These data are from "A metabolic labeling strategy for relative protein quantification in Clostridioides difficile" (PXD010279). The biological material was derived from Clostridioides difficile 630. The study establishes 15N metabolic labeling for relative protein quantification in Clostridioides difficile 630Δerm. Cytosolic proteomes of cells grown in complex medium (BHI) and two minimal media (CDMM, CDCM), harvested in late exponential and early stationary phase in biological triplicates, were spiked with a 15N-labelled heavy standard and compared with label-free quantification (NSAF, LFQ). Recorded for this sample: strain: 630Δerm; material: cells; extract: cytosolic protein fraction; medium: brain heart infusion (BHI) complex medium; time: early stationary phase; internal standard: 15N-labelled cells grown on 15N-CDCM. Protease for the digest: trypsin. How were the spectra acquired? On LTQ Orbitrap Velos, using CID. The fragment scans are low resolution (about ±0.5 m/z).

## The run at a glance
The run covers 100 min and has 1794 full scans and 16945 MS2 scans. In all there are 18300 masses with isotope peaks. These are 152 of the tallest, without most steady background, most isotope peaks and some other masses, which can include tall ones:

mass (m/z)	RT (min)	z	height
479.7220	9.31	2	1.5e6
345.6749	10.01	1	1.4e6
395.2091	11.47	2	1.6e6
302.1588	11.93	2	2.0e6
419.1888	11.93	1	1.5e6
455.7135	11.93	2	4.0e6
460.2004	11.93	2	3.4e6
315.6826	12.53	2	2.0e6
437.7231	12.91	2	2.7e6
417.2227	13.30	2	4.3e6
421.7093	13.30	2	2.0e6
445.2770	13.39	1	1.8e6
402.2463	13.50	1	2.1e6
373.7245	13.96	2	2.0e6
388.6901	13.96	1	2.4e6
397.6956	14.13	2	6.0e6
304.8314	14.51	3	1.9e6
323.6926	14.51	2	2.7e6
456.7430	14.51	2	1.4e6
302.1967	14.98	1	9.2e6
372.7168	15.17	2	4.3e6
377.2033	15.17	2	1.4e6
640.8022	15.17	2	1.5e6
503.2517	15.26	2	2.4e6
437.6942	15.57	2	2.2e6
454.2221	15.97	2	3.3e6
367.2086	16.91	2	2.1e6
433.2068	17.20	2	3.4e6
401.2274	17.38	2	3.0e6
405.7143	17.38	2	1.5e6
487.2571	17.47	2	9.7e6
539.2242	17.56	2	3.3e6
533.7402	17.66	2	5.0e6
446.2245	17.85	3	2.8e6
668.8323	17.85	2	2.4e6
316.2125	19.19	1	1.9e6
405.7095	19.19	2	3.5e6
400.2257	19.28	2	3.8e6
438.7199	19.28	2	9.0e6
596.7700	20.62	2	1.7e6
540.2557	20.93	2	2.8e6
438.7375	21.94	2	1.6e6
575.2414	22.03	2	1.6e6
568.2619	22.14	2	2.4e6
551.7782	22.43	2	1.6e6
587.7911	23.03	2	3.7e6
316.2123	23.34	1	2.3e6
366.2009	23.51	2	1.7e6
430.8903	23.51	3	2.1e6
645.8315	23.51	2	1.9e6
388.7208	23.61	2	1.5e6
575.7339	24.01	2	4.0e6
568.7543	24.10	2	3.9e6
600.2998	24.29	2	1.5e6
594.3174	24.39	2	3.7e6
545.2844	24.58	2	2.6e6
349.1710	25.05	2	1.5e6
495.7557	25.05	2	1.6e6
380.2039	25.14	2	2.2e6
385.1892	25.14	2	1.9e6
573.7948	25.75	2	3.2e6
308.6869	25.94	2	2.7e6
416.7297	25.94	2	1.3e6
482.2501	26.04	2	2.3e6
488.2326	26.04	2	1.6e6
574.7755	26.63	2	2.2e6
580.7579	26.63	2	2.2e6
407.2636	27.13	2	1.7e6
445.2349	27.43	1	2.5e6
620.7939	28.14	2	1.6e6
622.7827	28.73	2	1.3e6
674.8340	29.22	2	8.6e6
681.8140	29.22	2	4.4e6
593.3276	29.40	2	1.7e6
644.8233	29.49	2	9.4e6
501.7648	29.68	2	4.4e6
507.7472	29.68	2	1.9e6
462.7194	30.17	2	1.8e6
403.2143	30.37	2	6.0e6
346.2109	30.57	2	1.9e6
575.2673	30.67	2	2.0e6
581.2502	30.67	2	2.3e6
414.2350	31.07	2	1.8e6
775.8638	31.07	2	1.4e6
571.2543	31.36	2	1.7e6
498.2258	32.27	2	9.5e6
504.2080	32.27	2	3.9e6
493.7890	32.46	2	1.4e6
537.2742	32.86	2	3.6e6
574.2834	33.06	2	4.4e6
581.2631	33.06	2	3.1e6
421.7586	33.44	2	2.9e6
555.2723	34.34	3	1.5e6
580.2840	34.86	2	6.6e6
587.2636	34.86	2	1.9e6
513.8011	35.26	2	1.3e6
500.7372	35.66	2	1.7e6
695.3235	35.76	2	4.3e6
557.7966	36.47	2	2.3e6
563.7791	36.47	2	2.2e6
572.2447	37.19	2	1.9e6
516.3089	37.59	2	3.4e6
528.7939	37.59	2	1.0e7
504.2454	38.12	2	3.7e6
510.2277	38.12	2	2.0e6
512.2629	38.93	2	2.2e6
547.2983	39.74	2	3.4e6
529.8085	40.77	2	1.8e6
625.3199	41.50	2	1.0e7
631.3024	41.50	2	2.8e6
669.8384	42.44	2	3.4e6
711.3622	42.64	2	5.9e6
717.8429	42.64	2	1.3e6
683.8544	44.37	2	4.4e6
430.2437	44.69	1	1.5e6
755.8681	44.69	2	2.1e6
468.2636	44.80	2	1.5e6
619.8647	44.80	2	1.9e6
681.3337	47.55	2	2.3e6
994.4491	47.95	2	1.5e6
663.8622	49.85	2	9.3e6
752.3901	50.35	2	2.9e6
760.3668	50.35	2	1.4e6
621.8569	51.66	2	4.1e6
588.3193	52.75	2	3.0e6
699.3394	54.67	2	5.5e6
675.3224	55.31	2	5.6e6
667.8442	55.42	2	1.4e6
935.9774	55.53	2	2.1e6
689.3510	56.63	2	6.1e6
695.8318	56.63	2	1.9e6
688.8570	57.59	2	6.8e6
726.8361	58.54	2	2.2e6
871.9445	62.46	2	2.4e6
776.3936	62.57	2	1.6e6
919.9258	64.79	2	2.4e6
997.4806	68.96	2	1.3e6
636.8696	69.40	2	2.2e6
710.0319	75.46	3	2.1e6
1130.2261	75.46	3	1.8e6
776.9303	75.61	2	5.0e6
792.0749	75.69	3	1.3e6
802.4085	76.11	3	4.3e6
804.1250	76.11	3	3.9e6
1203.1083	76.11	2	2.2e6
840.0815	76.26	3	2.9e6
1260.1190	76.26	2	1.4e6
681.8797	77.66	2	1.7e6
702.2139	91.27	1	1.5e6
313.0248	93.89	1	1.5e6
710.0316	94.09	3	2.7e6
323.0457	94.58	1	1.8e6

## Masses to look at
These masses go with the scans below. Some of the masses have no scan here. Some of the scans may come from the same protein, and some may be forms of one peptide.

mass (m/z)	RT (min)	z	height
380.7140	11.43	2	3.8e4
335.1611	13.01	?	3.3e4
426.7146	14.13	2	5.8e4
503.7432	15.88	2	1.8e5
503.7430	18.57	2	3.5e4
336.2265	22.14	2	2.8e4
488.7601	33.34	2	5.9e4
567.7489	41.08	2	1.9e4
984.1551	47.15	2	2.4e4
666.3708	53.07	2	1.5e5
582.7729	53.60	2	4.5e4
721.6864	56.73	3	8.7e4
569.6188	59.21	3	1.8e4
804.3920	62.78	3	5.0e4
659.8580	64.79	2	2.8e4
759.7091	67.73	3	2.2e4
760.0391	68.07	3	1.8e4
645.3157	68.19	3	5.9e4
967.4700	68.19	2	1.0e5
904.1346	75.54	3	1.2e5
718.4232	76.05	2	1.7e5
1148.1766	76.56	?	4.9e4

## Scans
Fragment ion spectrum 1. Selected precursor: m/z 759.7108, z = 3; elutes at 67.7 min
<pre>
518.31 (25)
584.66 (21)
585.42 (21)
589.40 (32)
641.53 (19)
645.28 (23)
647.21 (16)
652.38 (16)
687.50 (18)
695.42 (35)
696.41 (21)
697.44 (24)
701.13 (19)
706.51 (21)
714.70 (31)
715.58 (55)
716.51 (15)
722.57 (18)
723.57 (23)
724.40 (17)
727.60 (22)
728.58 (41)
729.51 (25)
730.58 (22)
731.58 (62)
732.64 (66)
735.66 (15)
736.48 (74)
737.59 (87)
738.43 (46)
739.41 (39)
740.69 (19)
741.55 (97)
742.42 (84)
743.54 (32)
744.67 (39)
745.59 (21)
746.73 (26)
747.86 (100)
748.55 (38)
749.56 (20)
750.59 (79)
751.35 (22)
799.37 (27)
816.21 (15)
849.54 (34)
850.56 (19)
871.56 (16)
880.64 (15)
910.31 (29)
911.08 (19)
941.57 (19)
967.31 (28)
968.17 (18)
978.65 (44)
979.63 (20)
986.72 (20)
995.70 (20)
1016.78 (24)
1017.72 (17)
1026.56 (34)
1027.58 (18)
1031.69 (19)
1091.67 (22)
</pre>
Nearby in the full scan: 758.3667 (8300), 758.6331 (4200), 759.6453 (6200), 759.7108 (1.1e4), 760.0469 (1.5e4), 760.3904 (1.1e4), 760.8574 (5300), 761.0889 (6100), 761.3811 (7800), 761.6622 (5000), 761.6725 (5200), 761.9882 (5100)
Peptide call: QSKNPNM(ox)PTGDIEIFATELR (high)
Source protein: Aspartate--tRNA ligase (aspS, Q183H4)
Labelled peaks:
518.31 y4
589.40 y5
652.38 b6-NH3
714.70 b13 2+
731.58 y13 2+
736.48 y6
799.37 b7-NH3
849.54 y7
850.56 y7 iso1
880.64 b16 2+
978.65 y8
979.63 y8 iso1
995.70 b18 2+
1031.69 y18 2+
1091.67 y9

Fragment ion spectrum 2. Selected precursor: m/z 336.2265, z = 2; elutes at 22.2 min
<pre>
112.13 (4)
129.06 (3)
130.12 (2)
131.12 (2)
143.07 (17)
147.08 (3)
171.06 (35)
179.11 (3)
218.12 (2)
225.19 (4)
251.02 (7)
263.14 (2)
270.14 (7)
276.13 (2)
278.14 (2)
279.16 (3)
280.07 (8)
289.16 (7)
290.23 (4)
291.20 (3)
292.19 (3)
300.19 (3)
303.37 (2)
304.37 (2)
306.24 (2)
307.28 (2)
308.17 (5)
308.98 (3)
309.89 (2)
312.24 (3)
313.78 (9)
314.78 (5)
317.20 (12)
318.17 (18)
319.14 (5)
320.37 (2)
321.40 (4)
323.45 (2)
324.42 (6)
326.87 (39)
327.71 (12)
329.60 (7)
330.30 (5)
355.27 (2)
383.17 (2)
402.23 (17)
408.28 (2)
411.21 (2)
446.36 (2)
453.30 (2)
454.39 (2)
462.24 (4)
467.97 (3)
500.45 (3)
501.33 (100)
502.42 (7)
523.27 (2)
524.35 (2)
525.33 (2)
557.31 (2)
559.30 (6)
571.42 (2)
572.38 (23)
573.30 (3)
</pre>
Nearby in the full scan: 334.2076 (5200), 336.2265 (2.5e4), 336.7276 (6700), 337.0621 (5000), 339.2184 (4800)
Peptide call: VAVLAAK (high)
Source protein: Methionine synthase (CD630_35960, Q181J6)
Labelled peaks:
129.06 y1-H2O
143.07 a2
147.08 y1
171.06 b2
218.12 y2
270.14 b3
289.16 y3
326.87 prec-H2O 2+
383.17 b4
402.23 y4
501.33 y5
502.42 y5 iso1
525.33 b6
572.38 y6
573.30 y6 iso1

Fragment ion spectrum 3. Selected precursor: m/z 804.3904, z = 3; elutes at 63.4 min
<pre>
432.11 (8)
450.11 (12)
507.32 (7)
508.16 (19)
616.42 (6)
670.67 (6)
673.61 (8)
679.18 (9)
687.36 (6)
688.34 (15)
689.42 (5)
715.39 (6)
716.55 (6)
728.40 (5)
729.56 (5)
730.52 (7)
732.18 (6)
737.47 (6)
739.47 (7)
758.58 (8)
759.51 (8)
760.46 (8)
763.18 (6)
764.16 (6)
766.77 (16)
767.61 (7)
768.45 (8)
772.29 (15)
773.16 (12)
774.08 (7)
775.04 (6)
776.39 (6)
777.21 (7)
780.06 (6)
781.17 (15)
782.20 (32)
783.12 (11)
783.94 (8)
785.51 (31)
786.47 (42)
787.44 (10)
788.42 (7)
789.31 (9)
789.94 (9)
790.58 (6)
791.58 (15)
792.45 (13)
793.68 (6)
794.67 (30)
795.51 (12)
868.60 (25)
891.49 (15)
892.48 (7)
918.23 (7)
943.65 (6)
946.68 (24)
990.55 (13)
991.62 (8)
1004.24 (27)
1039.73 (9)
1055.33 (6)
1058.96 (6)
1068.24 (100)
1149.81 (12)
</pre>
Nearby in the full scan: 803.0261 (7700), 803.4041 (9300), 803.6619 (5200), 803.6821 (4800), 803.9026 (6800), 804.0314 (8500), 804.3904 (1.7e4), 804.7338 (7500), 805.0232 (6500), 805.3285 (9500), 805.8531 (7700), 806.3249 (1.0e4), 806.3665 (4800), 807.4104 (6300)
Peptide call: IYGADGVDYTPEADKEIANLEK (high)
Source protein: Formate--tetrahydrofolate ligase (fhs, Q189R2)
Labelled peaks:
679.18 y12 2+
687.36 y6
766.77 y21 3+
868.60 y15 2+
918.23 y16 2+
946.68 y17 2+
1004.24 y18 2+
1039.73 y19 2+
1055.33 b10
1068.24 y20 2+
1149.81 y21 2+

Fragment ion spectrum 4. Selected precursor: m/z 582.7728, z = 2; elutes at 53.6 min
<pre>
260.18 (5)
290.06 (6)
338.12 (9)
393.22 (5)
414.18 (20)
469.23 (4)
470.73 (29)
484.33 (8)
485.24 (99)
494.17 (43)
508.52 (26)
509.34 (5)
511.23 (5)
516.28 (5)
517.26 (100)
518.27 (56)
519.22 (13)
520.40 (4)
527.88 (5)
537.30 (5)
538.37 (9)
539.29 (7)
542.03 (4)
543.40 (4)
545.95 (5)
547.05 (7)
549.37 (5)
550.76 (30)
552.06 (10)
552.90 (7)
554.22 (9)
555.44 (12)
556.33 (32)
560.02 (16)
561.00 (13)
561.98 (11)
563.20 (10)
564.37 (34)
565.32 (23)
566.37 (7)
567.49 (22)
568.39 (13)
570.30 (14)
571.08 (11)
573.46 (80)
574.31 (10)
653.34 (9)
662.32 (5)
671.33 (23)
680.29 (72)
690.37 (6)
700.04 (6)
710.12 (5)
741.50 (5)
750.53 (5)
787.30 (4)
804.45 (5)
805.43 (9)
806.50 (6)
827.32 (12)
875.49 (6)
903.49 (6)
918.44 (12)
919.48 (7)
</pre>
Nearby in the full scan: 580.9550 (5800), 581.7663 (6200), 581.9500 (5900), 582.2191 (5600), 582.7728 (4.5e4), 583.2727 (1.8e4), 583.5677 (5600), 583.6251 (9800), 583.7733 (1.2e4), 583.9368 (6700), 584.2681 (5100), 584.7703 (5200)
Peptide call: (pyro)-QLLM(ox)VSGM(ox)DR (high)
Source protein: Aspartate--tRNA ligase (aspS, Q183H4)
Labelled peaks:
290.06 y2
338.12 b3
414.18 y7 2+
470.73 y8 2+
485.24 b4
494.17 y4
573.46 prec-H2O 2+
653.34 b6-H2O
662.32 y6-H2O
671.33 b6
680.29 y6
827.32 y7
875.49 b8

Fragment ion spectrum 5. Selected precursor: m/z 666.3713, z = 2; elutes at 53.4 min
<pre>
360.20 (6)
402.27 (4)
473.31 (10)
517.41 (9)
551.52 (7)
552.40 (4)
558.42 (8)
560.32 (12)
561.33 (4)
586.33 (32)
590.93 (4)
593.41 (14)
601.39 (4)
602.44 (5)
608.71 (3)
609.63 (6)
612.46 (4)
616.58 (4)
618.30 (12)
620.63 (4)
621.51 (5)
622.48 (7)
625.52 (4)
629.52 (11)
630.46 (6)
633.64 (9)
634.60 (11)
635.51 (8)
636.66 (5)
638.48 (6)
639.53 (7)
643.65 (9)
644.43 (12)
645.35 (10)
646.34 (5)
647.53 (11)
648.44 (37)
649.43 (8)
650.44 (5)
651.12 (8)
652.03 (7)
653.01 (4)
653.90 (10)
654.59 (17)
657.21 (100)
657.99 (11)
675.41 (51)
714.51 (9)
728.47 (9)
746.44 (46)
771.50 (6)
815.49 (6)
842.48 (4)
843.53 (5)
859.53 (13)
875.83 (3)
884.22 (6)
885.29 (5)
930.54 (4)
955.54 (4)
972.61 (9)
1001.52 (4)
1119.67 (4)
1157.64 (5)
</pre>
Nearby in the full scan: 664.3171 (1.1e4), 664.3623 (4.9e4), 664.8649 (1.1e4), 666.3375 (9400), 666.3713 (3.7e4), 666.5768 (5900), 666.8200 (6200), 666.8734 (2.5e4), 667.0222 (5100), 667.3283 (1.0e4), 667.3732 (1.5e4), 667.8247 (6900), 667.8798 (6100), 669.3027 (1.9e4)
Peptide call: LVM(ox)LLAGTDNIR (high)
Source protein: Aspartate--tRNA ligase (aspS, Q183H4)
Labelled peaks:
360.20 b3
402.27 y3
473.31 b4
517.41 y4
558.42 a5
560.32 y10 2+
586.33 b5
618.30 y5
639.53 b6-H2O
657.21 prec-H2O 2+
675.41 y6
714.51 b7
728.47 y7-H2O
746.44 y7
815.49 b8
842.48 y8-NH3
859.53 y8
930.54 b9
955.54 y9-NH3
972.61 y9
1119.67 y10
1157.64 b11

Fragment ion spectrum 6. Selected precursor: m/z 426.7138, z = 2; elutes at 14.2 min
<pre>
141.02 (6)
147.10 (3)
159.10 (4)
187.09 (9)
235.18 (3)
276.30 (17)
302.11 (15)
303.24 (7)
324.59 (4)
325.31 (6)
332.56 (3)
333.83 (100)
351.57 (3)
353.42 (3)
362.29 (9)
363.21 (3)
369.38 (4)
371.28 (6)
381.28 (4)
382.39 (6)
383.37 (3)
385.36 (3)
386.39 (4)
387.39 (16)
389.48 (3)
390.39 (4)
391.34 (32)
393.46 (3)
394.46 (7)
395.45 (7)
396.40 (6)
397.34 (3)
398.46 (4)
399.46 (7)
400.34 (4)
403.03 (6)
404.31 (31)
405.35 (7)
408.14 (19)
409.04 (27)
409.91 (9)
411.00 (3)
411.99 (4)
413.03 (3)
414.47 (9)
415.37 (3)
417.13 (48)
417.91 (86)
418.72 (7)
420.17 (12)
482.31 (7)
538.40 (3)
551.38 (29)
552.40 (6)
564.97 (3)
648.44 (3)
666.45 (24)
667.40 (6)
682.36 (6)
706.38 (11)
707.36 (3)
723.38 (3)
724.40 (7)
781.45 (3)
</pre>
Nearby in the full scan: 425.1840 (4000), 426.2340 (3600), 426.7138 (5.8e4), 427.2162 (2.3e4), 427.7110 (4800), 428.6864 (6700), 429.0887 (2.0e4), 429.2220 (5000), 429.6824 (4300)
Peptide call: ADDFTRK (fairly high)
Source protein: Aspartate--tRNA ligase (aspS, Q183H4)
Labelled peaks:
147.10 y1
159.10 a2
187.09 b2
276.30 y4 2+
302.11 b3
303.24 y2
333.83 y5 2+
386.39 y3-H2O
391.34 y6 2+
404.31 y3
405.35 y3 iso1
417.91 prec-H2O 2+
551.38 y4
552.40 y4 iso1
648.44 y5-H2O
666.45 y5
667.40 y5 iso1
706.38 b6
707.36 b6 iso1
781.45 y6

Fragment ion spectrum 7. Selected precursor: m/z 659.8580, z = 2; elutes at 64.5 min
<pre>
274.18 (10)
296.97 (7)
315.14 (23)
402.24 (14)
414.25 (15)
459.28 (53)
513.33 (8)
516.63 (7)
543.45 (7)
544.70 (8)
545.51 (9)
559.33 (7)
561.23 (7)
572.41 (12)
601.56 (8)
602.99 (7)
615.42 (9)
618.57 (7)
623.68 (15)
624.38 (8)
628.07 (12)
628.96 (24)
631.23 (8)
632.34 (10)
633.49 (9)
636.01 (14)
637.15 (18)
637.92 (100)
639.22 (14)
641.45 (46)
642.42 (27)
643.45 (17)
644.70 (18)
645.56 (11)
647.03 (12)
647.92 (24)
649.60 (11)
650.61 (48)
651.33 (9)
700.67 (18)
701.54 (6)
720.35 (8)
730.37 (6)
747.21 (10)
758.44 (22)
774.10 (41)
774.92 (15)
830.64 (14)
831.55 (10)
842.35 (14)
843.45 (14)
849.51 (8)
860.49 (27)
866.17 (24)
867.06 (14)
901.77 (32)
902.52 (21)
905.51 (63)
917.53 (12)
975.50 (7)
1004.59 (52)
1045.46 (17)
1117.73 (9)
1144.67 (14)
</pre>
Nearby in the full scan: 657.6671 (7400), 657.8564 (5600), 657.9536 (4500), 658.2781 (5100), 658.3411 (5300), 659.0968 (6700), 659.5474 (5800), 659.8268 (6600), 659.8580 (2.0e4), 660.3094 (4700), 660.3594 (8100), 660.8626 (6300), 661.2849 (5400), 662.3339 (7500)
Peptide call: NSIVFDALGQVR (high)
Source protein: Aspartate--tRNA ligase (aspS, Q183H4)
Labelled peaks:
274.18 y2
315.14 b3
402.24 y3
414.25 b4
459.28 y4
543.45 b5-H2O
559.33 y10 2+
561.23 b5
572.41 y5
602.99 y11 2+
643.45 y6
650.61 prec-H2O 2+
730.37 b7-NH3
758.44 y7
860.49 b8
905.51 y8
917.53 b9
1004.59 y9
1045.46 b10
1117.73 y10
1144.67 b11

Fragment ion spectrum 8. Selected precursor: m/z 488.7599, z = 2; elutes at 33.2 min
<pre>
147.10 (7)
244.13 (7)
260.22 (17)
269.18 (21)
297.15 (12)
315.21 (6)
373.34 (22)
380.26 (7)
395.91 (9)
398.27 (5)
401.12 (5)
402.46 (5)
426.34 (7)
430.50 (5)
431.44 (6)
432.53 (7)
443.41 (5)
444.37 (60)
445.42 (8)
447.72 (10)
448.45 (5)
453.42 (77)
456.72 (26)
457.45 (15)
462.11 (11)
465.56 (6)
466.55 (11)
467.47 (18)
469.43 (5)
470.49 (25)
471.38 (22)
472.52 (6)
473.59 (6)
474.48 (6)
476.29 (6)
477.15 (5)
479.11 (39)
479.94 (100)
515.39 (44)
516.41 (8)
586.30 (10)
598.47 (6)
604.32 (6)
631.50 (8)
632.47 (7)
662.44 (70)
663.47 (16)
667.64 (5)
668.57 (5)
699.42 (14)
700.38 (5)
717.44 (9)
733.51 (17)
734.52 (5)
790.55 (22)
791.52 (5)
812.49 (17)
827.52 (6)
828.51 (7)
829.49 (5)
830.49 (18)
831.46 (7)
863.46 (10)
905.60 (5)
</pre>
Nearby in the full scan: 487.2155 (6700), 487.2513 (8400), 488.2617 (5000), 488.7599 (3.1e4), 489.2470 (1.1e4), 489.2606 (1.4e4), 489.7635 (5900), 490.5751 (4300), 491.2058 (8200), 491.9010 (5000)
Peptide call: AN(deam)GAM(ox)AALLK (high)
Source protein: Formate--tetrahydrofolate ligase (fhs, Q189R2)
Labelled peaks:
147.10 y1
244.13 b3
260.22 y2
297.15 b4-H2O
315.21 b4
373.34 y3
395.91 y8 2+
426.34 y4-H2O
444.37 y4
445.42 y4 iso1
453.42 y9 2+
462.11 b5
479.94 prec-H2O 2+
515.39 y5
516.41 y5 iso1
586.30 b7-H2O
604.32 b7
662.44 y6
663.47 y6 iso1
699.42 b8-H2O
717.44 b8
733.51 y7
734.52 y7 iso1
790.55 y8
791.52 y8 iso1
812.49 b9-H2O
830.49 b9
831.46 b9 iso1
905.60 y9

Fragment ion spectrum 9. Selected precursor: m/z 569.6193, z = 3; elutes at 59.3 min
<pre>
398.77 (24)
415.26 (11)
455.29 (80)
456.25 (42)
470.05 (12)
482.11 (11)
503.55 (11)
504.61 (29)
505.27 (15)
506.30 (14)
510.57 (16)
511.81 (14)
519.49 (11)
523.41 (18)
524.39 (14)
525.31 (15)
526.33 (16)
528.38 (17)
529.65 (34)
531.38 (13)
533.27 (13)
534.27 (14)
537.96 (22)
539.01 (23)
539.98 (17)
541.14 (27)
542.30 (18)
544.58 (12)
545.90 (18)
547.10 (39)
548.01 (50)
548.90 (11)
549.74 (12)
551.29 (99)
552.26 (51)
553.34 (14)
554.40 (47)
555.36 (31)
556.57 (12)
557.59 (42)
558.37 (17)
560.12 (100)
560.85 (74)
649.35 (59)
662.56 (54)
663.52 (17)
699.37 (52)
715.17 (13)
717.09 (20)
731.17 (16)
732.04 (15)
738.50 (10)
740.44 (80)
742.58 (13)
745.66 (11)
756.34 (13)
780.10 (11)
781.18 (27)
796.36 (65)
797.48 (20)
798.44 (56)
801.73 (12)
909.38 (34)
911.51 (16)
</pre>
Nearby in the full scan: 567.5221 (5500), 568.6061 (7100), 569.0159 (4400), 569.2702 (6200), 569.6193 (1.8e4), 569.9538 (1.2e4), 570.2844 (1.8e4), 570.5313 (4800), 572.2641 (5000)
Peptide call: NINEEVVLM(ox)GW(diox)VQK (very low)
Source protein: Aspartate--tRNA ligase (aspS, Q183H4), if the peptide is right
Labelled peaks:
455.29 y7 2+
529.65 b9 2+
554.40 y9 2+
649.35 y5
699.37 b6
717.09 b12 2+
740.44 y12 2+
781.18 b13 2+
796.36 y6
797.48 y6 iso1
798.44 b7
909.38 y7
911.51 b8

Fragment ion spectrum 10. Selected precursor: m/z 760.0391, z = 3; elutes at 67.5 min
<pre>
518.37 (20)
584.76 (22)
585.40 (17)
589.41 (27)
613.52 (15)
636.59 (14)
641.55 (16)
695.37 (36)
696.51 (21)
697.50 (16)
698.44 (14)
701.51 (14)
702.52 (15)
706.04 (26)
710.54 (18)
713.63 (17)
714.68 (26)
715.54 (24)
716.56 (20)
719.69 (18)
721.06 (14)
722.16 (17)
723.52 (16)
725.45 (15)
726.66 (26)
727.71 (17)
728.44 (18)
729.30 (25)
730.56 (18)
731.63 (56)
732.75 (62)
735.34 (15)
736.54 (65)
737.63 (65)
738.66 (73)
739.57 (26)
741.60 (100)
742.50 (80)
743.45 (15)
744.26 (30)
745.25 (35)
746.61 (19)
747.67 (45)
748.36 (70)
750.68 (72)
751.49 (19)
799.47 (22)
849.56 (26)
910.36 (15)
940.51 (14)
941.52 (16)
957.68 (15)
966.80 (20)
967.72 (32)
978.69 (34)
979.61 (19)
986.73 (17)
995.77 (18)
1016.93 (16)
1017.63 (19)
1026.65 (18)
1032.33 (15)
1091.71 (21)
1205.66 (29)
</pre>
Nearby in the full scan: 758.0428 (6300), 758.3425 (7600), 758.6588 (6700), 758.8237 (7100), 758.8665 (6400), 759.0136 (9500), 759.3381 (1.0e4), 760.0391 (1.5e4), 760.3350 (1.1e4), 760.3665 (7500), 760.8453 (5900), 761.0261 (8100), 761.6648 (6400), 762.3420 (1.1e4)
Relative to scan 1, the neutral mass is about 0.98 Da heavier. Shared peaks include that scan's y4, y5, y6, y7, y8, y9 and y13 2+.
Peptide call: QSKN(deam)PNM(ox)PTGDIEIFATELR (low) / QSKNPN(deam)M(ox)PTGDIEIFATELR (very low) / Q(deam)SKNPNM(ox)PTGDIEIFATELR (very low)
The site of the modification is ambiguous.
Source protein: Aspartate--tRNA ligase (aspS, Q183H4)
Labelled peaks (top candidate):
518.37 y4
589.41 y5
731.63 y13 2+
736.54 y6
799.47 b7-H2O
849.56 y7
978.69 y8
979.61 y8 iso1
1032.33 y18 2+
1091.71 y9

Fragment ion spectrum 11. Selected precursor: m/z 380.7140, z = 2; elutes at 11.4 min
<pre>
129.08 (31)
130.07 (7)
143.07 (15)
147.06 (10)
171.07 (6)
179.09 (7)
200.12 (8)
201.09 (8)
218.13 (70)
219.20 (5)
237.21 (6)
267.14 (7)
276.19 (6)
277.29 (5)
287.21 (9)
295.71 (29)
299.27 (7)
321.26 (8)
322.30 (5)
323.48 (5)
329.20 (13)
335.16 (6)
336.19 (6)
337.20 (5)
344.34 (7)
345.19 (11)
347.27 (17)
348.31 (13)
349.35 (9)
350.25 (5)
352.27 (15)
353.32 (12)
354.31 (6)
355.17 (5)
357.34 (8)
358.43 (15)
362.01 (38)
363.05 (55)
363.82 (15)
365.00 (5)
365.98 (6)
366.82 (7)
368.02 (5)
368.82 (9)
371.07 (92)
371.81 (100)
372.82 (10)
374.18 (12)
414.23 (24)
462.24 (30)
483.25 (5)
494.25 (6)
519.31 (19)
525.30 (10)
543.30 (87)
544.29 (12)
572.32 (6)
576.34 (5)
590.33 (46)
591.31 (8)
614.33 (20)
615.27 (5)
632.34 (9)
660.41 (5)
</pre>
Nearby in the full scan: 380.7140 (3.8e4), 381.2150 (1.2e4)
Peptide call: GLKDEAK (fairly high)
Source protein: Methionine synthase (CD630_35960, Q181J6)
Labelled peaks:
129.08 y1-H2O
143.07 a2
147.06 y1
171.07 b2
200.12 y2-H2O
218.13 y2
295.71 y5 2+
299.27 b3
329.20 y3-H2O
347.27 y3
352.27 y6 2+
371.81 prec-H2O 2+
414.23 b4
462.24 y4
525.30 b5-H2O
543.30 b5
544.29 b5 iso1
572.32 y5-H2O
590.33 y5
591.31 y5 iso1
614.33 b6
615.27 b6 iso1

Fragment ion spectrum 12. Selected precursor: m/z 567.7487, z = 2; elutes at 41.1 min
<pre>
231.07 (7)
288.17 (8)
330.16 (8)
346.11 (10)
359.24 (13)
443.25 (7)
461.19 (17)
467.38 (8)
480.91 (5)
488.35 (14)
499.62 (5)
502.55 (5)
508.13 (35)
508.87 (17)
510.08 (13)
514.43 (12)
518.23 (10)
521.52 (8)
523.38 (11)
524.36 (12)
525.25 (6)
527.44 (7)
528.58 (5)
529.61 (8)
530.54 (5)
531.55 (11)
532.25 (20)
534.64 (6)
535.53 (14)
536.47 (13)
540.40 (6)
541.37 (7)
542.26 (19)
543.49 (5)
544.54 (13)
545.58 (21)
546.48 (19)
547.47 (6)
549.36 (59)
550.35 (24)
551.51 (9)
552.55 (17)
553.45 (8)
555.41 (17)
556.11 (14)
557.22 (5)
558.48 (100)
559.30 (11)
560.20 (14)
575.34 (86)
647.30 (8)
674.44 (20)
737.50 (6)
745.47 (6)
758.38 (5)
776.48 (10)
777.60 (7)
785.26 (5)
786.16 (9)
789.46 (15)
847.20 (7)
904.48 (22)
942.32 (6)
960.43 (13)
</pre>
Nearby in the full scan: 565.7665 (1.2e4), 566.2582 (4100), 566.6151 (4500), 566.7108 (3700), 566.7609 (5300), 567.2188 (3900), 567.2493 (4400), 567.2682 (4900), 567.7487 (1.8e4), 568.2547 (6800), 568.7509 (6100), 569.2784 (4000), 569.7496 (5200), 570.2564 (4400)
Peptide call: DDDDVSEALR (high)
Source protein: Aspartate--tRNA ligase (aspS, Q183H4)
Labelled peaks:
231.07 b2
346.11 b3
359.24 y3
443.25 b4-H2O
461.19 b4
488.35 y4
532.25 a5
542.26 b5-H2O
558.48 prec-H2O 2+
560.20 b5
575.34 y5
647.30 b6
674.44 y6
758.38 b7-H2O
789.46 y7
847.20 b8
904.48 y8
942.32 b9-H2O
960.43 b9

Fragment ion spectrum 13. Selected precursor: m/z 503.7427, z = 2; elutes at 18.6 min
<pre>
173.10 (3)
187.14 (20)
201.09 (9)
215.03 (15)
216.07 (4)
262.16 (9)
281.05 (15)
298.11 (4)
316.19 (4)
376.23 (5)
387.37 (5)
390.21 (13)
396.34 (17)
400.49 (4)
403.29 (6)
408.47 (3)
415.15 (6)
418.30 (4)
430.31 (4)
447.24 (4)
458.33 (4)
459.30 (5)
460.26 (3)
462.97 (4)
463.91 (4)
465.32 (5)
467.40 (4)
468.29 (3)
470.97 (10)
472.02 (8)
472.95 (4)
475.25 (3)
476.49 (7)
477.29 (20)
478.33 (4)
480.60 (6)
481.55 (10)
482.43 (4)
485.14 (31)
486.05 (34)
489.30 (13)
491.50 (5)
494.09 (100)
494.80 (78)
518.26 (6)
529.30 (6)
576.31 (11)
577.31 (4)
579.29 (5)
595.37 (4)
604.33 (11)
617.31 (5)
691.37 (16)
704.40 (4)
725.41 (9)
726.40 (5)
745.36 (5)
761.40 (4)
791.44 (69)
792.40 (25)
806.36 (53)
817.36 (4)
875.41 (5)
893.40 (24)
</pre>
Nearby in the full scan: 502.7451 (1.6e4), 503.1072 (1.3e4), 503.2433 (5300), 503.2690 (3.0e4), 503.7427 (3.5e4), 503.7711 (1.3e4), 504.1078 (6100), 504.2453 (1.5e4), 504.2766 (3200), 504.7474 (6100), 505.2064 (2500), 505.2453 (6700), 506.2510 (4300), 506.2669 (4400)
Peptide call: ISN(deam)SDVQSR (high)
Source protein: Aspartate--tRNA ligase (aspS, Q183H4)
Labelled peaks:
173.10 a2
201.09 b2
262.16 y2
298.11 b3-H2O
316.19 b3
390.21 y3
403.29 b4
447.24 y8 2+
489.30 y4
494.80 prec-H2O 2+
518.26 b5
604.33 y5
617.31 b6
691.37 y6
745.36 b7
806.36 y7
875.41 y8-H2O
893.40 y8

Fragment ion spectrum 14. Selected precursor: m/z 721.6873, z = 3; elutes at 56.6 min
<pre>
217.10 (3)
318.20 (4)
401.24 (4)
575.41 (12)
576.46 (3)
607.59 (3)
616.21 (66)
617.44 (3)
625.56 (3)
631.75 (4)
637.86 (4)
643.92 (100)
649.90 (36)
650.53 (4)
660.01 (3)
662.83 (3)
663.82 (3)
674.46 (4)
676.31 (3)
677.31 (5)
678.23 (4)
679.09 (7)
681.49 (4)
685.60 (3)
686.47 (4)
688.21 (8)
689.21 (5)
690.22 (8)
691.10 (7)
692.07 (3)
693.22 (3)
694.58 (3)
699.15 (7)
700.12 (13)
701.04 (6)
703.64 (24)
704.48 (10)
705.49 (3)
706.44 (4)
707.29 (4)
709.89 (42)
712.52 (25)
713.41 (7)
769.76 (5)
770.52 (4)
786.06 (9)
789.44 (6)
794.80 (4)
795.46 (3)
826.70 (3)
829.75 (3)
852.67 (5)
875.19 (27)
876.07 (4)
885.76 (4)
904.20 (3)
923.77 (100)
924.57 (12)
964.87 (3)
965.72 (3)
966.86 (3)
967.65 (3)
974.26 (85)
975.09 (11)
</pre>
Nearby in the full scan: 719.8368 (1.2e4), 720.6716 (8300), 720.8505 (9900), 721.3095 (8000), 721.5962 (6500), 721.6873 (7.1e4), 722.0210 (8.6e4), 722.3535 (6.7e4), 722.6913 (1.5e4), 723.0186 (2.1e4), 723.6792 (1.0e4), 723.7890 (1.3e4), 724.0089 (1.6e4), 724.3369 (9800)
Compared with scan 12, the neutral mass is about 1028.56 Da heavier. Shared peaks include scan 12's y5, y6 and y7.
Peptide call: SETPPIYIKDDDDVSEALR (high)
Source protein: Aspartate--tRNA ligase (aspS, Q183H4)
Labelled peaks:
217.10 b2
318.20 b3
575.41 y5
576.46 y5 iso1
616.21 y16 3+
631.75 y11 2+
649.90 y17 3+
674.46 y6
786.06 b14-H2O 2+
789.44 y7
875.19 y15 2+
923.77 y16 2+
974.26 y17 2+

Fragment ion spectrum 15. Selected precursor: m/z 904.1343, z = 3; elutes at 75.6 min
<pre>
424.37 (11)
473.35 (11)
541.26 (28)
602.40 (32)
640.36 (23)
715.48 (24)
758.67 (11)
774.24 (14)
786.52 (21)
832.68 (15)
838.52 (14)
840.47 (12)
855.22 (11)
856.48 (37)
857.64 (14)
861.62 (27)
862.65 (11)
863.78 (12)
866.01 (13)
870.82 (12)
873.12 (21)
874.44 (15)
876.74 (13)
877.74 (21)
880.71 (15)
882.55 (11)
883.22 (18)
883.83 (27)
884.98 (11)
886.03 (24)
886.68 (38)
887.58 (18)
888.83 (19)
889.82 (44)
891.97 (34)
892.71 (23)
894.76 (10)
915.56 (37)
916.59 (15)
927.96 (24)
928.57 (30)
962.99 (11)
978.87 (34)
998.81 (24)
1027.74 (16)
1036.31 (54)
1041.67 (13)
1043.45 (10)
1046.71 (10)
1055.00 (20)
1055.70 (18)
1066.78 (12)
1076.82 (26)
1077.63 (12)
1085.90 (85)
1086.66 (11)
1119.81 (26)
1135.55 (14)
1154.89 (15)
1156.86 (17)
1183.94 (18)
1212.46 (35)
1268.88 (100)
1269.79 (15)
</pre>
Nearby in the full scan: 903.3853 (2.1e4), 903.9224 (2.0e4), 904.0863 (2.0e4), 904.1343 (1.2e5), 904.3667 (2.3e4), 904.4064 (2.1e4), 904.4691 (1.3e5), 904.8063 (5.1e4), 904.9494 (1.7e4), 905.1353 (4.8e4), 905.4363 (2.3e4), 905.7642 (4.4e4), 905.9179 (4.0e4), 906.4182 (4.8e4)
Peptide call: EIQAVVDTPLQVDSSNVEALEQGLR (high)
Source protein: Methionine synthase (CD630_35960, Q181J6)
Labelled peaks:
473.35 y4
541.26 b5
602.40 y5
640.36 b6
715.48 y6
786.52 y7
838.52 b8-H2O
856.48 b8
857.64 b8 iso1
889.82 b17-H2O 2+
915.56 y8
916.59 y8 iso1
927.96 y17 2+
962.99 b18 2+
978.87 y18 2+
998.81 b19 2+
1036.31 y19 2+
1055.00 b20 2+
1066.78 b10
1085.90 y20 2+
1119.81 b21 2+
1183.94 b22 2+
1212.46 b23 2+
1268.88 b24 2+

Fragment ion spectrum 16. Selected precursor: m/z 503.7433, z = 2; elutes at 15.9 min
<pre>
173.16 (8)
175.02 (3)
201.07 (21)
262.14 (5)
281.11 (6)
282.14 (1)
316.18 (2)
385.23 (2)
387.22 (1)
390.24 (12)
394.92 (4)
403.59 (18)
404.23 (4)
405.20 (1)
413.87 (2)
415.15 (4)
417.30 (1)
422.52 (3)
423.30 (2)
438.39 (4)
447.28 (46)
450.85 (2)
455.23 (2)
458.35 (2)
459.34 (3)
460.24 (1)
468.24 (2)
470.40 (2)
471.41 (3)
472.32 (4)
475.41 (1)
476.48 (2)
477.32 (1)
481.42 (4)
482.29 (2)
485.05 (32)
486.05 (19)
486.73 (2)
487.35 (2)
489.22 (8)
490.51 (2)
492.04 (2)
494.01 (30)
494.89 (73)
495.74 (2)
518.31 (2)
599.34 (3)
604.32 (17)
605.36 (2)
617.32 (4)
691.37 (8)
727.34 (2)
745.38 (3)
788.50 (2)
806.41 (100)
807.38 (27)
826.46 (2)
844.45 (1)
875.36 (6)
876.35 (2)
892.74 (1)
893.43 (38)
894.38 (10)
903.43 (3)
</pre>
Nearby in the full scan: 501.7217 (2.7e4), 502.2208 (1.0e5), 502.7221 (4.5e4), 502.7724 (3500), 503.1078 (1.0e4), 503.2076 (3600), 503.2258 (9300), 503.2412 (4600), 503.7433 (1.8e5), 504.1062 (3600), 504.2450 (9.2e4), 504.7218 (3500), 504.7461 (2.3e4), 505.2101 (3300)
Same precursor as scan 13, but 3 min earlier. The peaks in common include that scan's y2, y3, y4, y5, y6, y7, y8 and y8 2+.
Peptide call: ISN(deam)SDVQSR (high)
Source protein: Aspartate--tRNA ligase (aspS, Q183H4)
Labelled peaks:
173.16 a2
175.02 y1
201.07 b2
262.14 y2
385.23 b4-H2O
390.24 y3
403.59 y7 2+
447.28 y8 2+
472.32 y4-NH3
489.22 y4
494.89 prec-H2O 2+
518.31 b5
599.34 b6-H2O
604.32 y5
605.36 y5 iso1
617.32 b6
691.37 y6
745.38 b7
806.41 y7
807.38 y7 iso1
875.36 y8-H2O
876.35 y8-H2O iso1
893.43 y8
894.38 y8 iso1

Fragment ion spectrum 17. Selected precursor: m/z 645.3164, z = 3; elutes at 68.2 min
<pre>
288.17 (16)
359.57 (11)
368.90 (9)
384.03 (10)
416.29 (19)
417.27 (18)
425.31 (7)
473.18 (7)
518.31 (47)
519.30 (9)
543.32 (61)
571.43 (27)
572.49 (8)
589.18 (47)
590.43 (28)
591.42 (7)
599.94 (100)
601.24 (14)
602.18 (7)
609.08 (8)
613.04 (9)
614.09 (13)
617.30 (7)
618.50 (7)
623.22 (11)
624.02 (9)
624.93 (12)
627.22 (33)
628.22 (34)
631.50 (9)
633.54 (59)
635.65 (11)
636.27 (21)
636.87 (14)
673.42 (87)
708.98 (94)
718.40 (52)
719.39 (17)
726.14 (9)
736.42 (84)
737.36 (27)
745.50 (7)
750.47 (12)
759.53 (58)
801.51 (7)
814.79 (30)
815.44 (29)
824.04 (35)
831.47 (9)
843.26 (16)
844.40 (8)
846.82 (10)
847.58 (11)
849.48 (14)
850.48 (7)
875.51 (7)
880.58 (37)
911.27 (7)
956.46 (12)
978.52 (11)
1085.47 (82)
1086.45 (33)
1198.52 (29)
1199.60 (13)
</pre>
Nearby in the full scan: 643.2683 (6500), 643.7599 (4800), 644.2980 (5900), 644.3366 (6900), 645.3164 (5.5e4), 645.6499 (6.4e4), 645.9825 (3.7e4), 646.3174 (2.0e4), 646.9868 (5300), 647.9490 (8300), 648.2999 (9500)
Compared with scan 1, this peptide measures about 343.18 Da lighter. Shared peaks include scan 1's y4, y5, y6, y7 and y8. Moved by the same mass, divided by the ion's charge: that scan's b13 2+ to 543.32 (b10 2+ here), b16 2+ to 708.98 (b13 2+ here), b18 2+ to 824.04 (b15 2+ here).
Peptide call: NPNM(ox)PTGDIEIFATELR (high)
Source protein: Aspartate--tRNA ligase (aspS, Q183H4)
Labelled peaks:
288.17 y2
368.90 y6 2+
417.27 y3
425.31 y7 2+
473.18 b4
518.31 y4
519.30 y4 iso1
543.32 b10 2+
571.43 y5-H2O
572.49 y5-H2O iso1
589.18 y5
599.94 b11 2+
673.42 b12 2+
708.98 b13 2+
718.40 y6-H2O
736.42 y6
737.36 y6 iso1
750.47 b14-H2O 2+
759.53 b14 2+
824.04 b15 2+
831.47 y7-H2O
843.26 b8
844.40 b8 iso1
849.48 y7
850.48 y7 iso1
880.58 b16 2+
956.46 b9
978.52 y8
1085.47 b10
1086.45 b10 iso1
1198.52 b11
1199.60 b11 iso1

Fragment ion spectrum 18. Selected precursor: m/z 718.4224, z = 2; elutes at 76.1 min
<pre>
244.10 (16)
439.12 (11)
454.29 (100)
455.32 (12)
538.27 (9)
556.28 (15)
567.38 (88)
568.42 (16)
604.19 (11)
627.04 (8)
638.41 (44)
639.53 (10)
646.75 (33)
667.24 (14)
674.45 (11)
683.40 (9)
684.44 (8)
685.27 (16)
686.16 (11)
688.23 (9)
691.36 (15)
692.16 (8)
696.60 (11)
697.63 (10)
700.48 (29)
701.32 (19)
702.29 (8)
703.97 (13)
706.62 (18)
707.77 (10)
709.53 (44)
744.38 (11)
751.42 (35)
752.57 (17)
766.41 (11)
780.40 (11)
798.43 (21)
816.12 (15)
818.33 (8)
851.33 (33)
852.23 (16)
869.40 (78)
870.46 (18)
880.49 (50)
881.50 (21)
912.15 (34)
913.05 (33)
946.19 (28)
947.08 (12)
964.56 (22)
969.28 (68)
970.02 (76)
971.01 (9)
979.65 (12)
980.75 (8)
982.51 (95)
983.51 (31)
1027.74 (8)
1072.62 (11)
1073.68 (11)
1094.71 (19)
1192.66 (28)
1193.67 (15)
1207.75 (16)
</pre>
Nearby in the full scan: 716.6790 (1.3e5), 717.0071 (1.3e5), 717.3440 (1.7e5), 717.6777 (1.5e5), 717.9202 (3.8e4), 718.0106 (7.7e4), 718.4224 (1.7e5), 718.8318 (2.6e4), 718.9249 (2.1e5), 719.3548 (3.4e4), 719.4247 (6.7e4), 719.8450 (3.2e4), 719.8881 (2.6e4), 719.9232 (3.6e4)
Peptide call: EVLDVELALPLPK (high)
Source protein: Aspartate--tRNA ligase (aspS, Q183H4)
Labelled peaks:
244.10 y2
439.12 b4-H2O
454.29 y4
455.32 y4 iso1
538.27 b5-H2O
556.28 b5
567.38 y5
568.42 y5 iso1
638.41 y6
639.53 y6 iso1
667.24 b6-H2O
685.27 b6
709.53 prec-H2O 2+
751.42 y7
752.57 y7 iso1
780.40 b7-H2O
798.43 b7
869.40 b8
870.46 b8 iso1
880.49 y8
881.50 y8 iso1
964.56 b9-H2O
979.65 y9
980.75 y9 iso1
982.51 b9
983.51 b9 iso1
1094.71 y10
1192.66 b11
1193.67 b11 iso1
1207.75 y11

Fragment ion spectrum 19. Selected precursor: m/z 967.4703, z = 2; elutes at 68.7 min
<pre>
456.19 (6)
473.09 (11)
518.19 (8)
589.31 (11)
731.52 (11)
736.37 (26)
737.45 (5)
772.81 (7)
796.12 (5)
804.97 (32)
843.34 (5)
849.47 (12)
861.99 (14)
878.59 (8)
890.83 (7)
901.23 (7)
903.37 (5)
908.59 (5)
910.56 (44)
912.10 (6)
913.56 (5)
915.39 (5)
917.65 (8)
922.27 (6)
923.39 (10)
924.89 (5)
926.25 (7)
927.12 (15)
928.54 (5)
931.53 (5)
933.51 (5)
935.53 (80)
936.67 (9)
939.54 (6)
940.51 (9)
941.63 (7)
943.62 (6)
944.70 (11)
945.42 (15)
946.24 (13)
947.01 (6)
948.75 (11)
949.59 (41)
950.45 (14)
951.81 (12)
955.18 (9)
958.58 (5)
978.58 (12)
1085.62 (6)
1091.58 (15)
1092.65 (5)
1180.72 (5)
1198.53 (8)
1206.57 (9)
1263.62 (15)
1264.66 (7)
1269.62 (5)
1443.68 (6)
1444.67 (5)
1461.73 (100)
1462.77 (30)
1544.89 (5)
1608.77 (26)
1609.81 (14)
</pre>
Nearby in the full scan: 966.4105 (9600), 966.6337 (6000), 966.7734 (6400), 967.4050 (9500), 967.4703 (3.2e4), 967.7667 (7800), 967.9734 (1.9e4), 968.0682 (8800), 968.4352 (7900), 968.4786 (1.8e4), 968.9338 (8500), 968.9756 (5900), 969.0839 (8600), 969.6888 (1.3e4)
The same neutral mass as scan 17, in a different charge state and at about the same time. Recurring here: scan 17's b4, b8, b11, y4, y5, y6, y7 and y8.
Peptide call: NPNM(ox)PTGDIEIFATELR (high)
Source protein: Aspartate--tRNA ligase (aspS, Q183H4)
Labelled peaks:
456.19 b4-NH3
473.09 b4
518.19 y4
589.31 y5
731.52 y13 2+
736.37 y6
737.45 y6 iso1
804.97 y14 2+
843.34 b8
849.47 y7
861.99 y15 2+
910.56 y16 2+
958.58 prec-H2O 2+
978.58 y8
1091.58 y9
1092.65 y9 iso1
1198.53 b11
1206.57 y10
1263.62 y11
1264.66 y11 iso1
1443.68 y13-H2O
1461.73 y13
1462.77 y13 iso1
1608.77 y14
1609.81 y14 iso1

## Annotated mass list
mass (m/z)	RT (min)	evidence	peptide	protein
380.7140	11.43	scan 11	GLKDEAK	Methionine synthase (Q181J6)
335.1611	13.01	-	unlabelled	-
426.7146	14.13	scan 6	ADDFTRK	aspS
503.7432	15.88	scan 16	ISN(deam)SDVQSR	aspS
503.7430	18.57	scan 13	ISN(deam)SDVQSR	aspS
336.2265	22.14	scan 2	VAVLAAK	Methionine synthase (Q181J6)
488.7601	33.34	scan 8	AN(deam)GAM(ox)AALLK	fhs
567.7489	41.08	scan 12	DDDDVSEALR	aspS
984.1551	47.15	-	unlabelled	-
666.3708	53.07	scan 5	LVM(ox)LLAGTDNIR	aspS
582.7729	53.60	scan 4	(pyro)-QLLM(ox)VSGM(ox)DR	aspS
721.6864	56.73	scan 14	SETPPIYIKDDDDVSEALR	aspS
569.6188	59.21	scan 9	NINEEVVLM(ox)GW(diox)VQK (only a guess)	aspS, if the peptide is right
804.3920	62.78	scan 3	IYGADGVDYTPEADKEIANLEK	fhs
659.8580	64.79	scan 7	NSIVFDALGQVR	aspS
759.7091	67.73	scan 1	QSKNPNM(ox)PTGDIEIFATELR	aspS
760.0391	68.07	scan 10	QSKN(deam)PNM(ox)PTGDIEIFATELR (site uncertain)	aspS
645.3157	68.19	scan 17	NPNM(ox)PTGDIEIFATELR	aspS
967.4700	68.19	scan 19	NPNM(ox)PTGDIEIFATELR	aspS
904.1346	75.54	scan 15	EIQAVVDTPLQVDSSNVEALEQGLR	Methionine synthase (Q181J6)
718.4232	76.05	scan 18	EVLDVELALPLPK	aspS
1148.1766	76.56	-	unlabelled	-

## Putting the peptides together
- Scans 1, 4, 5, 6, 7, 10, 12, 13, 14, 16, 17, 18 and 19: 10 peptides of Aspartate--tRNA ligase (aspS, Q183H4). These scans cover residues 87-106, 111-129, 207-216, 266-278, 335-341, 403-414, 496-504 and 544-555 of its 595 residues. Scan 9 may belong here too.
- Scans 2, 11 and 15: 3 peptides of Methionine synthase (CD630_35960, Q181J6). These scans cover residues 157-163, 378-402 and 599-605 of its 793 residues.
- Scans 3 and 8: 2 peptides of Formate--tetrahydrofolate ligase (fhs, Q189R2). These scans cover residues 241-250 and 457-478 of its 558 residues.